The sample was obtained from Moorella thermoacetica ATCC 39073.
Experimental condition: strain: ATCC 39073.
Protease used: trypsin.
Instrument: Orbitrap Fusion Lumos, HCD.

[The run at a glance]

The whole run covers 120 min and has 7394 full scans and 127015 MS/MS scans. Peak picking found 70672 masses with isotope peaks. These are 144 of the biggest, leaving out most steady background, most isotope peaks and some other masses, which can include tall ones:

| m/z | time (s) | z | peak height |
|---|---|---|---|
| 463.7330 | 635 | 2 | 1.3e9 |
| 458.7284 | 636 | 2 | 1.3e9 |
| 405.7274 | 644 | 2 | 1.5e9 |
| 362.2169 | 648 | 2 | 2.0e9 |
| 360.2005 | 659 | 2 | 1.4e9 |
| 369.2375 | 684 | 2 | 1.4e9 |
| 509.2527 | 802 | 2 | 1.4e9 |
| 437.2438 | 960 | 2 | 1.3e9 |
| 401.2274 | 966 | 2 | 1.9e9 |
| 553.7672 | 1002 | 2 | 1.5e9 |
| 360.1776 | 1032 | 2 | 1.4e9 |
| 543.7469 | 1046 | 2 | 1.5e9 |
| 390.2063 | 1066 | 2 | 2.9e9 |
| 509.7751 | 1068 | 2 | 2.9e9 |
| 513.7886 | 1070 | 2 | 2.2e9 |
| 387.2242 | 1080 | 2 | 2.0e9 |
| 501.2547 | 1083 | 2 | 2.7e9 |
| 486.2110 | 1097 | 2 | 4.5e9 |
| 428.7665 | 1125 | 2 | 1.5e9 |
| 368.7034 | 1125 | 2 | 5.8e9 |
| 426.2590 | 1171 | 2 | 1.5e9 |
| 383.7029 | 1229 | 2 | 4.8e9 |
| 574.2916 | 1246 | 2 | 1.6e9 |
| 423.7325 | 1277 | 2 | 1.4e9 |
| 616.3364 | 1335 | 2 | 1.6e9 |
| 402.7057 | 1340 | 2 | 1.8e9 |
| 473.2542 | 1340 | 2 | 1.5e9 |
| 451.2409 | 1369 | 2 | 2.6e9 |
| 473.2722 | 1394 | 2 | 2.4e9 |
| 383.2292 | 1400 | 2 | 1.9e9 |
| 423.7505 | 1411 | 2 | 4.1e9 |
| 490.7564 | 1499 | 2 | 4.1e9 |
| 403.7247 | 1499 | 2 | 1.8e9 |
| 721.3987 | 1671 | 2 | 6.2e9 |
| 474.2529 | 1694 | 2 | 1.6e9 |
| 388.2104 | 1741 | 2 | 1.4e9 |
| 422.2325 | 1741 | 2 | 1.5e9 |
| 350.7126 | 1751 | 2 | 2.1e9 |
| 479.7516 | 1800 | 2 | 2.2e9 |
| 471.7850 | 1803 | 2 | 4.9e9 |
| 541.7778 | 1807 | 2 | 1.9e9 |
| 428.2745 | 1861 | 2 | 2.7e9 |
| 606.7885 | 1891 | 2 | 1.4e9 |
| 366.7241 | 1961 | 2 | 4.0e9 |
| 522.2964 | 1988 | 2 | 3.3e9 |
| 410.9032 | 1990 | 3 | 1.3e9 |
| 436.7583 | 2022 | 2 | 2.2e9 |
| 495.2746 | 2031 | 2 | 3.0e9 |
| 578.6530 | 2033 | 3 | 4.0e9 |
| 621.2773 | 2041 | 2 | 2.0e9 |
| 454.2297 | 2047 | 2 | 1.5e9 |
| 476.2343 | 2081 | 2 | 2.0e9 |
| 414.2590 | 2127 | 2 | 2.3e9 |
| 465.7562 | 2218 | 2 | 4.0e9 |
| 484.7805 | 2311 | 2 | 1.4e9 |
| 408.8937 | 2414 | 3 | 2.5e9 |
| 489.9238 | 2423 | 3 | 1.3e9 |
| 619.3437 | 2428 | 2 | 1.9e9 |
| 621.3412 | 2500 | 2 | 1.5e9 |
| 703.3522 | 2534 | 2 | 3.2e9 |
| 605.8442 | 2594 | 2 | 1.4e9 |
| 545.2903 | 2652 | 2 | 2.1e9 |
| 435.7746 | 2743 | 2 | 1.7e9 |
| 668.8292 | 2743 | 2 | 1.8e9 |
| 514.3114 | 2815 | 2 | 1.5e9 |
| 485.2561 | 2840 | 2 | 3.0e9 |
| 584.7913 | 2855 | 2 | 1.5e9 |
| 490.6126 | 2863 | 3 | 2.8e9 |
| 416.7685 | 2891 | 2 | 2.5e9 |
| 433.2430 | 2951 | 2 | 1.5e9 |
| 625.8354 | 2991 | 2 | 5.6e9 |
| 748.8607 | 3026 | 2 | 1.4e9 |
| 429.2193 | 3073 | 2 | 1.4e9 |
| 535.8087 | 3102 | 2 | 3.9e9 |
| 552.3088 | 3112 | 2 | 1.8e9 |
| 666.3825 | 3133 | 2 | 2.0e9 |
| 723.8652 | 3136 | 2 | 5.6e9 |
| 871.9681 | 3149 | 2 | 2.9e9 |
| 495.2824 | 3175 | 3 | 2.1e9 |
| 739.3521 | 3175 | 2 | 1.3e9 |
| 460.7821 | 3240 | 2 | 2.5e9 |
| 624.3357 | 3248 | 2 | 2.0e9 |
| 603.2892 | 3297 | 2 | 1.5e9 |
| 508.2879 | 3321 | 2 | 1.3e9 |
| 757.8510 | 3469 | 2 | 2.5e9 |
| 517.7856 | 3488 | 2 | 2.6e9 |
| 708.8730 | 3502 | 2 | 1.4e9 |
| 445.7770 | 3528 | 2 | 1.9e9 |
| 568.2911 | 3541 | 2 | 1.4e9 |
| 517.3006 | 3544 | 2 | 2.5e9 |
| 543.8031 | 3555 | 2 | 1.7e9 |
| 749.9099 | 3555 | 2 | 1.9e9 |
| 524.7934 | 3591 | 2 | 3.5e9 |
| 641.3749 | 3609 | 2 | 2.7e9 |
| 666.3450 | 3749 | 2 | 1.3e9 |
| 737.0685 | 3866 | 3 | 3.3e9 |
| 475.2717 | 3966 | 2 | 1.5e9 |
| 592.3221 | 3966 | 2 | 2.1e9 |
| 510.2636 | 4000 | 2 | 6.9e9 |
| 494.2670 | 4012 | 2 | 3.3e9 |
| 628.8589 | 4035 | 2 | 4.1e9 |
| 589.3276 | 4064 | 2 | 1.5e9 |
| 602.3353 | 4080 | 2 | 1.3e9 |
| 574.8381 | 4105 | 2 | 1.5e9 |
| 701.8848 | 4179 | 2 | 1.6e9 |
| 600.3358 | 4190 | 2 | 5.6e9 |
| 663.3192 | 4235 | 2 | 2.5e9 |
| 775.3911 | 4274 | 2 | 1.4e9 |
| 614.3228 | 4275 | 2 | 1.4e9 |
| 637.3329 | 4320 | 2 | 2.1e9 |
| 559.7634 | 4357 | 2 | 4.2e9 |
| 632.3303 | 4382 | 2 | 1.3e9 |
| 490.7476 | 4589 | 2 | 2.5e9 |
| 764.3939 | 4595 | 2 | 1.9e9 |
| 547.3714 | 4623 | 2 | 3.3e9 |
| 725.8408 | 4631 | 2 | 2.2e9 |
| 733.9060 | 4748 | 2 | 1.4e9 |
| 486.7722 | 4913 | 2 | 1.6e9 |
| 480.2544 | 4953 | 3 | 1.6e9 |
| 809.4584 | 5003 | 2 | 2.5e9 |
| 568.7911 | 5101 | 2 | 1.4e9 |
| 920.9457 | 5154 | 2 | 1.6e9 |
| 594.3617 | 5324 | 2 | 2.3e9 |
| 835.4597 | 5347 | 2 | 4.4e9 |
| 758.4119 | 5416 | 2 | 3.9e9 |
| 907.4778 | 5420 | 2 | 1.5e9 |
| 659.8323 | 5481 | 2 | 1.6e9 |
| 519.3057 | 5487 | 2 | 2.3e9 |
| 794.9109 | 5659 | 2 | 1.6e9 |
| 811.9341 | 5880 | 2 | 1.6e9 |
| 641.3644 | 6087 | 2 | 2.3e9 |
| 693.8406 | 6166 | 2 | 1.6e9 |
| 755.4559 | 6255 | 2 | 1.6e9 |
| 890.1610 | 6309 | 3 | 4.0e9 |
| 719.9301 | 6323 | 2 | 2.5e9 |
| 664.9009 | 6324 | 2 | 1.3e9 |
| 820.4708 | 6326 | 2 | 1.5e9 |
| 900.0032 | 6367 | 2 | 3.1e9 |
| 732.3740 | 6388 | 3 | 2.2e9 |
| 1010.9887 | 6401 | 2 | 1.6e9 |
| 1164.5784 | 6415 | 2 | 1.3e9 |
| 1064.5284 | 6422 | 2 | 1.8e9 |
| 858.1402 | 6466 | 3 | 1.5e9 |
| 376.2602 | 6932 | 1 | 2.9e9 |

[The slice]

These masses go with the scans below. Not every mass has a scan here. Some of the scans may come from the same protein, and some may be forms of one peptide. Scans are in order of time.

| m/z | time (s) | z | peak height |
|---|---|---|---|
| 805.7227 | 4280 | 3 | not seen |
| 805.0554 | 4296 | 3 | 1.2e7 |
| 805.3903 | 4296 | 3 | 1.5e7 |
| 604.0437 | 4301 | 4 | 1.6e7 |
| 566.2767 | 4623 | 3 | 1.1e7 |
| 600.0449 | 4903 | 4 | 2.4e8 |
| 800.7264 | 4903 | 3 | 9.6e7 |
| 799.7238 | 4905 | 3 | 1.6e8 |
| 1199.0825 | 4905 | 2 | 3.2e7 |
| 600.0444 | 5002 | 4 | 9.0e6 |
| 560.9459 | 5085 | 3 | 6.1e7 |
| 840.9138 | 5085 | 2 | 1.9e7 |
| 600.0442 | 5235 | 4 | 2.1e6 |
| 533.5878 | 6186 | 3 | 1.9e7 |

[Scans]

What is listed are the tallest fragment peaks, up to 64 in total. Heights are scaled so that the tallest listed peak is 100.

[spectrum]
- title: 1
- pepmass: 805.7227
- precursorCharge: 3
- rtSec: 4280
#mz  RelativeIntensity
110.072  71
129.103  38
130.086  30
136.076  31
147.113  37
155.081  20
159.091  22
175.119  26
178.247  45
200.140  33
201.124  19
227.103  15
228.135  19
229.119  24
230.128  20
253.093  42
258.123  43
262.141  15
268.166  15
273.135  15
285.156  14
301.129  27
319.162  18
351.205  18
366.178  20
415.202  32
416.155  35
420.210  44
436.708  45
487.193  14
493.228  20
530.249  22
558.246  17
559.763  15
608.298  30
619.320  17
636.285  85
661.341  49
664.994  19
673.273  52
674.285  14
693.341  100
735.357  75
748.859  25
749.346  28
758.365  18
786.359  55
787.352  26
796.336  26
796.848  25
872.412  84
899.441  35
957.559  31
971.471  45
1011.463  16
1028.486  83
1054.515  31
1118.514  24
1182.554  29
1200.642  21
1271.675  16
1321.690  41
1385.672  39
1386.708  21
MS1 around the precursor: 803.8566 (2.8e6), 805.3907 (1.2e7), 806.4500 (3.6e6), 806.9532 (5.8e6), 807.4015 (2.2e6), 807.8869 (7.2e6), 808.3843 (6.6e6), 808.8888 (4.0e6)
Fragment ions:
mz,ion
147.113,y1
262.141,y2
319.162,y3
420.210,y4
636.285,y6
735.357,y7
872.412,y8
436.708,y8(2+)
971.471,y9
1118.514,y10
559.763,y10(2+)
1385.672,y13
693.341,y13(2+)
664.994,y18(3+)
258.123,b2
558.246,b4
673.273,b5
786.359,b6
899.441,b7
1028.486,b8
1182.554,b10
129.103,y1-18
130.086,y1-17
1054.515,y10-64
661.341,y13-64(2+)
748.859,y14-18(2+)
749.346,y14-17(2+)
230.128,a2
530.249,a4
758.365,a6
155.081,internal PG
201.124,internal DI-28
227.103,internal EP
229.119,internal DI
253.093,internal HD
268.166,internal PGI
273.135,internal YH-28
301.129,internal YH
366.178,internal HDI
415.202,internal PGIM(ox)
416.155,internal YHD
487.193,internal AYHD
110.072,imm(H)
136.076,imm(Y)
159.091,imm(W)
Best hit: WAYHDILEPGIM(ox)VHVSETGDK with an M+2 precursor
Assignment confidence: 99%

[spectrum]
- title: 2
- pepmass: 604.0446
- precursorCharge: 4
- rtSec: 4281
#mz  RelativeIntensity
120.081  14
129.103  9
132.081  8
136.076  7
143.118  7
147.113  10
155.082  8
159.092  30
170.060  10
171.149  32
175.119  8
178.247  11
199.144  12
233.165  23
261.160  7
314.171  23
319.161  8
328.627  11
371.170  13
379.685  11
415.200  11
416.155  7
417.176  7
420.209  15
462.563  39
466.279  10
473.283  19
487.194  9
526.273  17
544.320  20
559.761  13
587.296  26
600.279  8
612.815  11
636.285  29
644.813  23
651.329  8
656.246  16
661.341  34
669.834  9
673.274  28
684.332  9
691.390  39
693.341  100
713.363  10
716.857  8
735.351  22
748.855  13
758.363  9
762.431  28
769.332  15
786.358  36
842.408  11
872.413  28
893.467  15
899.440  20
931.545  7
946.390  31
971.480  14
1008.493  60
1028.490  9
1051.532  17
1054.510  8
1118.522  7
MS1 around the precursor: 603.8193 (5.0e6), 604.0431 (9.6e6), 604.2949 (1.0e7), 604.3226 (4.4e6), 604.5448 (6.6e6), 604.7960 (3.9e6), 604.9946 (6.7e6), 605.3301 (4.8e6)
Fragment ions:
mz,ion
147.113,y1
319.161,y3
420.209,y4
636.285,y6
735.351,y7
872.413,y8
971.480,y9
1118.522,y10
559.761,y10(2+)
644.813,y12(2+)
693.341,y13(2+)
462.563,y13(3+)
673.274,b5
786.358,b6
899.440,b7
1028.490,b8
129.103,y1-18
1054.510,y10-64
612.815,y12-64(2+)
661.341,y13-64(2+)
684.332,y13-18(2+)
748.855,y14-18(2+)
758.363,a6
155.082,internal PG
415.200,internal PGIM(ox)
416.155,internal YHD
487.194,internal AYHD
651.329,internal PGIM(ox)VH
136.076,imm(Y)
159.092,imm(W)
Best hit: WAYHDILEPGIM(ox)VHVSETGDK
Assignment confidence: 99%
Apparently also in the isolation window: VVDMAFAGGLAR (2+, m/z 603.82): y1 175.119, b2 199.144, b3 314.171, y5 473.283, y6 544.320, y7 691.390, y8 762.431, y9 893.467, y10 1008.493

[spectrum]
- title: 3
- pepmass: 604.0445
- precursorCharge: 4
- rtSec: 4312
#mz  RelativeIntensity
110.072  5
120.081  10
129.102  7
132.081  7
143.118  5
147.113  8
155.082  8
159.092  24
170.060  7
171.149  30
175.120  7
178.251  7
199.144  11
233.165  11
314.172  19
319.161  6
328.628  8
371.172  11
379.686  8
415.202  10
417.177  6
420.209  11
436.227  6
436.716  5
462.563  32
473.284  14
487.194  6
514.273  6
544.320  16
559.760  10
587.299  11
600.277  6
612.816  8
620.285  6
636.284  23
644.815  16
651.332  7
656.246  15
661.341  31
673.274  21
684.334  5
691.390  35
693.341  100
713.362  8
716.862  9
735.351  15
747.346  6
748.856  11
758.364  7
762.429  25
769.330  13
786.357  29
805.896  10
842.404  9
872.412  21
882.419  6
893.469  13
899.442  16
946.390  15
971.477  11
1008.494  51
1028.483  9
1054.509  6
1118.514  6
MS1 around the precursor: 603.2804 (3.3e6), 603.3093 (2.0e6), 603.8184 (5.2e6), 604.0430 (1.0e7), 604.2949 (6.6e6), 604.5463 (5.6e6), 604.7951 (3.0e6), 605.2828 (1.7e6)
Same precursor as scan 2. The peaks in common include scan 2's y7, y8, y9, y10, y10(2+), y12(2+), y13(2+) and y13(3+).
Fragment ions:
mz,ion
147.113,y1
319.161,y3
420.209,y4
636.284,y6
735.351,y7
872.412,y8
971.477,y9
1118.514,y10
559.760,y10(2+)
644.815,y12(2+)
693.341,y13(2+)
462.563,y13(3+)
673.274,b5
786.357,b6
899.442,b7
1028.483,b8
129.102,y1-18
612.816,y12-64(2+)
661.341,y13-64(2+)
684.334,y13-18(2+)
748.856,y14-18(2+)
805.896,y15-17(2+)
758.364,a6
155.082,internal PG
415.202,internal PGIM(ox)
487.194,internal AYHD
514.273,internal PGIM(ox)V
651.332,internal PGIM(ox)VH
110.072,imm(H)
159.092,imm(W)
Best hit: WAYHDILEPGIM(ox)VHVSETGDK
Assignment confidence: 99%
Apparently also in the isolation window: VVDMAFAGGLAR (2+, m/z 603.82): y1 175.120, b2 199.144, b3 314.172, y5 473.284, y6 544.320, y7 691.390, y8 762.429, y9 893.469, y10 1008.494

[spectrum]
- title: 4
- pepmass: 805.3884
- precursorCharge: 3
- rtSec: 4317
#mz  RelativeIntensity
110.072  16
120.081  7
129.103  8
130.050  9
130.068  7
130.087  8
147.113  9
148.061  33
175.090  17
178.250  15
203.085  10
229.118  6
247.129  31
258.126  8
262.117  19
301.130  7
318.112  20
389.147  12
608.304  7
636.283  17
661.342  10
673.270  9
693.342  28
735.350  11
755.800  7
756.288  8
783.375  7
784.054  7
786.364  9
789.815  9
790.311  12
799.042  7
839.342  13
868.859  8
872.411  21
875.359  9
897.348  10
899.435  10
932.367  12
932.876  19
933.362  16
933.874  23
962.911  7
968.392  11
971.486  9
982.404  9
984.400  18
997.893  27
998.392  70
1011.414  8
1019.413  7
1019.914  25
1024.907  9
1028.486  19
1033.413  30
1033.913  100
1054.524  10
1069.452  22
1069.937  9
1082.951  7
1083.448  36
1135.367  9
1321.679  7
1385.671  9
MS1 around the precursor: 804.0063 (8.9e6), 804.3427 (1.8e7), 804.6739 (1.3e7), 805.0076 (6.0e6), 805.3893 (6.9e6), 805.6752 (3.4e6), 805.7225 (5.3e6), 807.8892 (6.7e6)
Fragment ions:
mz,ion
147.113,y1
636.283,y6
735.350,y7
872.411,y8
971.486,y9
1385.671,y13
693.342,y13(2+)
258.126,b2
673.270,b5
786.364,b6
899.435,b7
1028.486,b8
129.103,y1-18
130.087,y1-17
1054.524,y10-64
1321.679,y13-64
661.342,y13-64(2+)
799.042,p-18(3+)
110.072,imm(H)
Best hit: WAYHDILEPGIM(ox)VHVSETGDK with an M+1 precursor
Assignment confidence: 98%

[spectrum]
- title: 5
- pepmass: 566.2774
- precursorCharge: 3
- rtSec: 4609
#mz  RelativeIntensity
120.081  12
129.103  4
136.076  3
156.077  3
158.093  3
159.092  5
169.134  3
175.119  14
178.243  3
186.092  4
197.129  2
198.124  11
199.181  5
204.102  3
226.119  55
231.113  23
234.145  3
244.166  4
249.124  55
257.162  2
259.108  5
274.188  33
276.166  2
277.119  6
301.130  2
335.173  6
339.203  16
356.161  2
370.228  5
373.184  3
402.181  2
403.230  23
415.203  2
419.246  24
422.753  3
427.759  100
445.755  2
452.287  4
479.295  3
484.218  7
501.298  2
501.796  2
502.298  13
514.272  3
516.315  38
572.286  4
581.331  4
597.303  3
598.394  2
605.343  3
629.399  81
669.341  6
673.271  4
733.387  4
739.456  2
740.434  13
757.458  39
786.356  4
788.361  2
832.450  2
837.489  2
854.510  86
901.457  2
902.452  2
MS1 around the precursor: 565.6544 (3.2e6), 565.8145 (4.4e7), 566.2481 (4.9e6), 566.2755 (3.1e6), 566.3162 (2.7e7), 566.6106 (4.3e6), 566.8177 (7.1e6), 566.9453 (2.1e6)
Compared with scan 3, the neutral mass is about 716.34 Da lighter. The peaks in common include that scan's b5 and b6. Shifted by that mass, divided by the ion's charge: that scan's y8 to 156.077 (y1 here), y10 to 402.181 (y3 here), y13(2+) to 335.173 (y6(2+) here).
Fragment ions:
mz,ion
156.077,y1
402.181,y3
572.286,y5
669.341,y6
335.173,y6(2+)
673.271,b5
786.356,b6
605.343,y6-64
136.076,imm(Y)
159.092,imm(W)
Best hit: WAYHDILEPGIM(ox)VH
Assignment confidence: 55%

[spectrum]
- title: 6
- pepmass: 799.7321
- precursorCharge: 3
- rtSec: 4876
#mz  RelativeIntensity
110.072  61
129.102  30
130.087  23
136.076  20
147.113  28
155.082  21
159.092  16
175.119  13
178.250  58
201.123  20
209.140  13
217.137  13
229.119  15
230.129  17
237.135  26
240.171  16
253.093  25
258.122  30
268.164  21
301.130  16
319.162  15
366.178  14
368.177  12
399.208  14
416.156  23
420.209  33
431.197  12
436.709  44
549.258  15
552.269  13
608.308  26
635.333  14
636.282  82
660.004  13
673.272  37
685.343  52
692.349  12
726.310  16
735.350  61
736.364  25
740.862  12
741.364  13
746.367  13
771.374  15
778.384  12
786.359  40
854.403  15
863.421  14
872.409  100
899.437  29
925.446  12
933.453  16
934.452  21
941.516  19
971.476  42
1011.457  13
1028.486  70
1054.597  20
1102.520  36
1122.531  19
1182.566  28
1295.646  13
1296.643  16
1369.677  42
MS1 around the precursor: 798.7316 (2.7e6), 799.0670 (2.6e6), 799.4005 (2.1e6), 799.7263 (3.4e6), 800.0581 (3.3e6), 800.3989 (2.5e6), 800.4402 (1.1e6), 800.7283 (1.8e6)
Against scan 3, this peptide measures about 15.97 Da lighter. The peaks in common include scan 3's b8, y1, y3, y4, y6, y7, y8 and y9. Shifted by that mass, divided by the ion's charge: scan 3's y10 to 1102.520, y13(2+) to 685.343.
Fragment ions:
mz,ion
147.113,y1
319.162,y3
420.209,y4
549.258,y5
636.282,y6
735.350,y7
368.177,y7(2+)
872.409,y8
436.709,y8(2+)
971.476,y9
1102.520,y10
608.308,y11(2+)
1369.677,y13
685.343,y13(2+)
258.122,b2
673.272,b5
786.359,b6
899.437,b7
1028.486,b8
1182.566,b10
1295.646,b11
129.102,y1-18
130.087,y1-17
854.403,y8-18
740.862,y14-18(2+)
230.129,a2
155.082,internal PG
201.123,internal DI-28
209.140,internal VH-28
229.119,internal DI
237.135,internal VH
253.093,internal HD
268.164,internal PGI
301.130,internal YH
366.178,internal HDI
399.208,internal PGIM
416.156,internal YHD
635.333,internal PGIMVH
110.072,imm(H)
136.076,imm(Y)
159.092,imm(W)
741.364,y14-18(2+) isotope
1296.643,b11 isotope
Best hit: WAYHDILEPGIMVHVSETGDK
Assignment confidence: 90%

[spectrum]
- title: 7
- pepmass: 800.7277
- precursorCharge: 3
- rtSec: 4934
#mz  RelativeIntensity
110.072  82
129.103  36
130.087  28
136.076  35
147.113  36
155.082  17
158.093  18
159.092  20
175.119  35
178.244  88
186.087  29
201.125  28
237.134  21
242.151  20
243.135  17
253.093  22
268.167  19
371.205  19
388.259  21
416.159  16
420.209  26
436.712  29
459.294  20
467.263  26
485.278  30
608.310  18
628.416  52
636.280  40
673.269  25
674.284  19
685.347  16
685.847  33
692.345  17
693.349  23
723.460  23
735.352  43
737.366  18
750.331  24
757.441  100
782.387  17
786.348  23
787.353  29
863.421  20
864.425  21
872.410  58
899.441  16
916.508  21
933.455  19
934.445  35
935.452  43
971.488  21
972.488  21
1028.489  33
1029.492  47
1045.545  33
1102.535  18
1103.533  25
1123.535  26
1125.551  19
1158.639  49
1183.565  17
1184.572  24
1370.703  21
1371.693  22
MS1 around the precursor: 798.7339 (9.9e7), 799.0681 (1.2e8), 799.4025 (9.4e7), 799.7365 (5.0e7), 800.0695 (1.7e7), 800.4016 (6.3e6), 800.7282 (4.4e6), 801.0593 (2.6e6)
Fragment ions:
mz,ion
147.113,y1
420.209,y4
636.280,y6
735.352,y7
872.410,y8
436.712,y8(2+)
971.488,y9
1102.535,y10
608.310,y11(2+)
685.347,y13(2+)
673.269,b5
786.348,b6
899.441,b7
1028.489,b8
1125.551,b9
129.103,y1-18
130.087,y1-17
268.167,internal PGI
416.159,internal YHD
110.072,imm(H)
136.076,imm(Y)
159.092,imm(W)
685.847,y13(2+) isotope
787.353,b6 isotope
972.488,y9 isotope
1029.492,b8 isotope
1103.533,y10 isotope
Best hit: WAYHDILEPGIMVHVSETGDK with an M+3 precursor
Assignment confidence: 99%

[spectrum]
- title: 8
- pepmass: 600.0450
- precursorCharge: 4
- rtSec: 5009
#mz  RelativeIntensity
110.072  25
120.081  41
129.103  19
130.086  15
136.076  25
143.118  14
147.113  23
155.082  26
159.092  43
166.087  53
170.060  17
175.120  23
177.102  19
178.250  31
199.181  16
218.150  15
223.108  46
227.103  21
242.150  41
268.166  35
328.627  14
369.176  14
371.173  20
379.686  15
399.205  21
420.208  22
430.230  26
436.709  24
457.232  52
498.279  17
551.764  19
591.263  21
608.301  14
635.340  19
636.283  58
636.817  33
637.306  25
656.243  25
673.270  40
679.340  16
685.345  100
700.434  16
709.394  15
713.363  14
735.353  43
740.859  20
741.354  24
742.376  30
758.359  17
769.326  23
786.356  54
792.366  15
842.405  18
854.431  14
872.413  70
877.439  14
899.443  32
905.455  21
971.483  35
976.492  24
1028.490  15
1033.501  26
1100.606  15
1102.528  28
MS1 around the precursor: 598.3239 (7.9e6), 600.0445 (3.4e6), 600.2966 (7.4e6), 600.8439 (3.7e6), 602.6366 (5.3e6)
The same neutral mass as scan 6, in a different charge state, but 2 min later. Shared peaks include that scan's y6, y7, y8, y8(2+), y9, y10, y11(2+) and y13(2+).
Fragment ions:
mz,ion
147.113,y1
420.208,y4
636.283,y6
735.353,y7
872.413,y8
436.709,y8(2+)
971.483,y9
1102.528,y10
551.764,y10(2+)
608.301,y11(2+)
636.817,y12(2+)
685.345,y13(2+)
457.232,y13(3+)
673.270,b5
786.356,b6
899.443,b7
1028.490,b8
129.103,y1-18
130.086,y1-17
740.859,y14-18(2+)
741.354,y14-17(2+)
854.431,y16-17(2+)
758.359,a6
155.082,internal PG
227.103,internal EP
268.166,internal PGI
399.205,internal PGIM
498.279,internal PGIMV
110.072,imm(H)
136.076,imm(Y)
159.092,imm(W)
Best hit: WAYHDILEPGIMVHVSETGDK
Assignment confidence: 99%

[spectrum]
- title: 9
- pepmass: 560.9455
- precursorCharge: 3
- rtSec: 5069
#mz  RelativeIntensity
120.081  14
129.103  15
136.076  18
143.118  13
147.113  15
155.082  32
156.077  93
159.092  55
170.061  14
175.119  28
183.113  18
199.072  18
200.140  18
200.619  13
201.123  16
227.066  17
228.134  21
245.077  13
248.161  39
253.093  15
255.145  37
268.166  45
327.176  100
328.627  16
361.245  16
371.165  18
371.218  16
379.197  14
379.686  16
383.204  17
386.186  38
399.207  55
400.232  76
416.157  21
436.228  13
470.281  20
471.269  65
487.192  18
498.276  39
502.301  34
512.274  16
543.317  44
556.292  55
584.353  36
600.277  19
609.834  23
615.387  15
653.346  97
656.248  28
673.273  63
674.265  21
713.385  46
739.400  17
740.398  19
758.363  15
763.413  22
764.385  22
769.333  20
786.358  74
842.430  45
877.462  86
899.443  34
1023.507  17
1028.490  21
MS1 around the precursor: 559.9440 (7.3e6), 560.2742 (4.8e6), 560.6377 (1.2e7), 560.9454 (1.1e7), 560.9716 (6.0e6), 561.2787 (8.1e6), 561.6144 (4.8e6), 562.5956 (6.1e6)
Compared with scan 8, the neutral mass is about 716.34 Da lighter. Shared peaks include scan 8's b5, b6, b7 and b8. Moved by the same mass, divided by the ion's charge: that scan's y8 to 156.077 (y1 here), y9 to 255.145 (y2 here), y10 to 386.186 (y3 here), y13(2+) to 327.176 (y6(2+) here).
Fragment ions:
mz,ion
156.077,y1
255.145,y2
386.186,y3
556.292,y5
653.346,y6
327.176,y6(2+)
673.273,b5
786.358,b6
899.443,b7
1028.490,b8
877.462,y8-18
758.363,a6
268.166,internal PGI
399.207,internal PGIM
416.157,internal YHD
487.192,internal AYHD
498.276,internal PGIMV
136.076,imm(Y)
159.092,imm(W)
Best hit: WAYHDILEPGIMVH
Assignment confidence: 99%

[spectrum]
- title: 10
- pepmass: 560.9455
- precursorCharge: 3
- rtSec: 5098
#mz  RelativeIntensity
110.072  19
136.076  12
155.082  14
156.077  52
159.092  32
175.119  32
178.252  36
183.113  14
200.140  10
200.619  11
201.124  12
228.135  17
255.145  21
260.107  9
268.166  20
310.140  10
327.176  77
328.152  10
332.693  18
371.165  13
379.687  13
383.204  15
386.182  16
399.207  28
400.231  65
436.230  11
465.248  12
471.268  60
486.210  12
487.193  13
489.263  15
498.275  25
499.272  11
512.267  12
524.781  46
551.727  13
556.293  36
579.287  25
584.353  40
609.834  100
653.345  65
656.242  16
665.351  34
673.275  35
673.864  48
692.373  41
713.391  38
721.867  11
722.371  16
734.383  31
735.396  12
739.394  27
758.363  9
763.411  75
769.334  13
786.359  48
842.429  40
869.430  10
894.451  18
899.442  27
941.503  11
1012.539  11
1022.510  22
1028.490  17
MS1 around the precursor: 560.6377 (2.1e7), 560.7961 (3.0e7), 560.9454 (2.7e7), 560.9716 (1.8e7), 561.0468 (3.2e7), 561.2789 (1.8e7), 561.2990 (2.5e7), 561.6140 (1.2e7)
The same precursor as scan 9 and at about the same time. Recurring here: scan 9's b7, b8, y1, y2, y3, y5, y6 and y6(2+).
Fragment ions:
mz,ion
156.077,y1
255.145,y2
386.182,y3
499.272,y4
556.293,y5
653.345,y6
327.176,y6(2+)
673.275,b5
786.359,b6
899.442,b7
1028.490,b8
758.363,a6
268.166,internal PGI
399.207,internal PGIM
487.193,internal AYHD
498.275,internal PGIMV
110.072,imm(H)
136.076,imm(Y)
159.092,imm(W)
Best hit: WAYHDILEPGIMVH
Assignment confidence: 99%

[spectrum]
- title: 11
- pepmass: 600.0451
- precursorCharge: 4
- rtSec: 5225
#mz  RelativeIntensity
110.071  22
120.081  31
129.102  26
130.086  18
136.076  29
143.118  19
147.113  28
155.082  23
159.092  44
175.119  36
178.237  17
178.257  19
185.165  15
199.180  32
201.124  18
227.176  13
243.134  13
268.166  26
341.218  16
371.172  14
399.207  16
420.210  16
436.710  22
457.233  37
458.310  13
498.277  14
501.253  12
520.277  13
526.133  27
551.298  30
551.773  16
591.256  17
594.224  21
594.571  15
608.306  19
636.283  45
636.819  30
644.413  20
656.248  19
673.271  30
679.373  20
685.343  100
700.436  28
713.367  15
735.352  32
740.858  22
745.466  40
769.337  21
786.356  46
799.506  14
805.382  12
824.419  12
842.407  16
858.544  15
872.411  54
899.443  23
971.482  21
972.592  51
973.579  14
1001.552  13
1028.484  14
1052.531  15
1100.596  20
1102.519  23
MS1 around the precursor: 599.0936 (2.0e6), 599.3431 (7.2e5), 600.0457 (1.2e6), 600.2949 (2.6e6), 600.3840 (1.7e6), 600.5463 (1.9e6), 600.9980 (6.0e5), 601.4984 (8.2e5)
Same precursor as scan 8, but 4 min later. Shared peaks include that scan's y8, y8(2+), y9, y10, y11(2+), y12(2+), y13(2+) and y13(3+).
Fragment ions:
mz,ion
147.113,y1
420.210,y4
636.283,y6
735.352,y7
872.411,y8
436.710,y8(2+)
971.482,y9
1102.519,y10
608.306,y11(2+)
636.819,y12(2+)
685.343,y13(2+)
457.233,y13(3+)
673.271,b5
786.356,b6
899.443,b7
1028.484,b8
129.102,y1-18
130.086,y1-17
740.858,y14-18(2+)
155.082,internal PG
243.134,internal LE
268.166,internal PGI
399.207,internal PGIM
498.277,internal PGIMV
110.071,imm(H)
136.076,imm(Y)
159.092,imm(W)
Best hit: WAYHDILEPGIMVHVSETGDK
Assignment confidence: 99%
Apparently also in the isolation window: IINLTSVVALR (2+, m/z 599.88): y1 175.119, b2 227.176, b3 341.218, y4 458.310, y6 644.413, y8 858.544

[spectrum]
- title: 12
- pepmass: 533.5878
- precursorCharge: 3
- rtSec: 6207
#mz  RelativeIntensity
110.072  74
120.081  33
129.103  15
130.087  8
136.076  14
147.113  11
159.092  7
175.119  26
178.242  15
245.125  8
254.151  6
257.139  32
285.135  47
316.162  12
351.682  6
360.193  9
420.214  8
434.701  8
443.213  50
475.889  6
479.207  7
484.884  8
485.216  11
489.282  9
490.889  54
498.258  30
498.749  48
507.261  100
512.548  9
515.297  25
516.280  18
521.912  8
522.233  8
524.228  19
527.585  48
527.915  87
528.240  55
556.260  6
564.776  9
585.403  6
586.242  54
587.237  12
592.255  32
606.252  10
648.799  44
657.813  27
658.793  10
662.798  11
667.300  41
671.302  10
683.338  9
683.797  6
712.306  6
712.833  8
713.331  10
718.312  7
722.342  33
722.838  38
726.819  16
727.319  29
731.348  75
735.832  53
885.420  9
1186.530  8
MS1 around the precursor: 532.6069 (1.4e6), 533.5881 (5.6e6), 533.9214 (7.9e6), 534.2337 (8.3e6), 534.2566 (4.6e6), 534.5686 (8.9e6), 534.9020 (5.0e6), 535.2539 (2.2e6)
Fragment ions: no assignments
Best hit: not identified

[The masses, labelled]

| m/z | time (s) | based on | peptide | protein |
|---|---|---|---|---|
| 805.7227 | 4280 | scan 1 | WAYHDILEPGIM(ox)VHVSETGDK with an M+2 precursor | Dissimilatory sulfite reductase beta subunit (Q2RI33) |
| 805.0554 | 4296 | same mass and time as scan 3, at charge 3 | WAYHDILEPGIM(ox)VHVSETGDK | Dissimilatory sulfite reductase beta subunit (Q2RI33) |
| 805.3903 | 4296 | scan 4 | WAYHDILEPGIM(ox)VHVSETGDK with an M+1 precursor | Dissimilatory sulfite reductase beta subunit (Q2RI33) |
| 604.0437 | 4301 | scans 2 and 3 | WAYHDILEPGIM(ox)VHVSETGDK | Dissimilatory sulfite reductase beta subunit (Q2RI33) |
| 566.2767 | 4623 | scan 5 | WAYHDILEPGIM(ox)VH (uncertain) | Dissimilatory sulfite reductase beta subunit (Q2RI33), if the peptide is right |
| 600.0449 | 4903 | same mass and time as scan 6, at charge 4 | WAYHDILEPGIMVHVSETGDK | Dissimilatory sulfite reductase beta subunit (Q2RI33) |
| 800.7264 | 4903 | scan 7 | WAYHDILEPGIMVHVSETGDK with an M+3 precursor | Dissimilatory sulfite reductase beta subunit (Q2RI33) |
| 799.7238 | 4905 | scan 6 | WAYHDILEPGIMVHVSETGDK | Dissimilatory sulfite reductase beta subunit (Q2RI33) |
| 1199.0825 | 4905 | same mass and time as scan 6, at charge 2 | WAYHDILEPGIMVHVSETGDK | Dissimilatory sulfite reductase beta subunit (Q2RI33) |
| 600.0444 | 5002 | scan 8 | WAYHDILEPGIMVHVSETGDK | Dissimilatory sulfite reductase beta subunit (Q2RI33) |
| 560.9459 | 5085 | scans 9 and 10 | WAYHDILEPGIMVH | Dissimilatory sulfite reductase beta subunit (Q2RI33) |
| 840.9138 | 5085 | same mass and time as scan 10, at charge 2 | WAYHDILEPGIMVH | Dissimilatory sulfite reductase beta subunit (Q2RI33) |
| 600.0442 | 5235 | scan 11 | WAYHDILEPGIMVHVSETGDK | Dissimilatory sulfite reductase beta subunit (Q2RI33) |
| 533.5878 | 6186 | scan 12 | unassigned | - |

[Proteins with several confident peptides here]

- Scans 1, 2, 3, 4, 6, 7, 8, 9, 10 and 11: 2 peptides of Dissimilatory sulfite reductase beta subunit (Moth_1600, Q2RI33). These scans cover residues 44-64 of its 395 residues. Scan 5 may belong here too.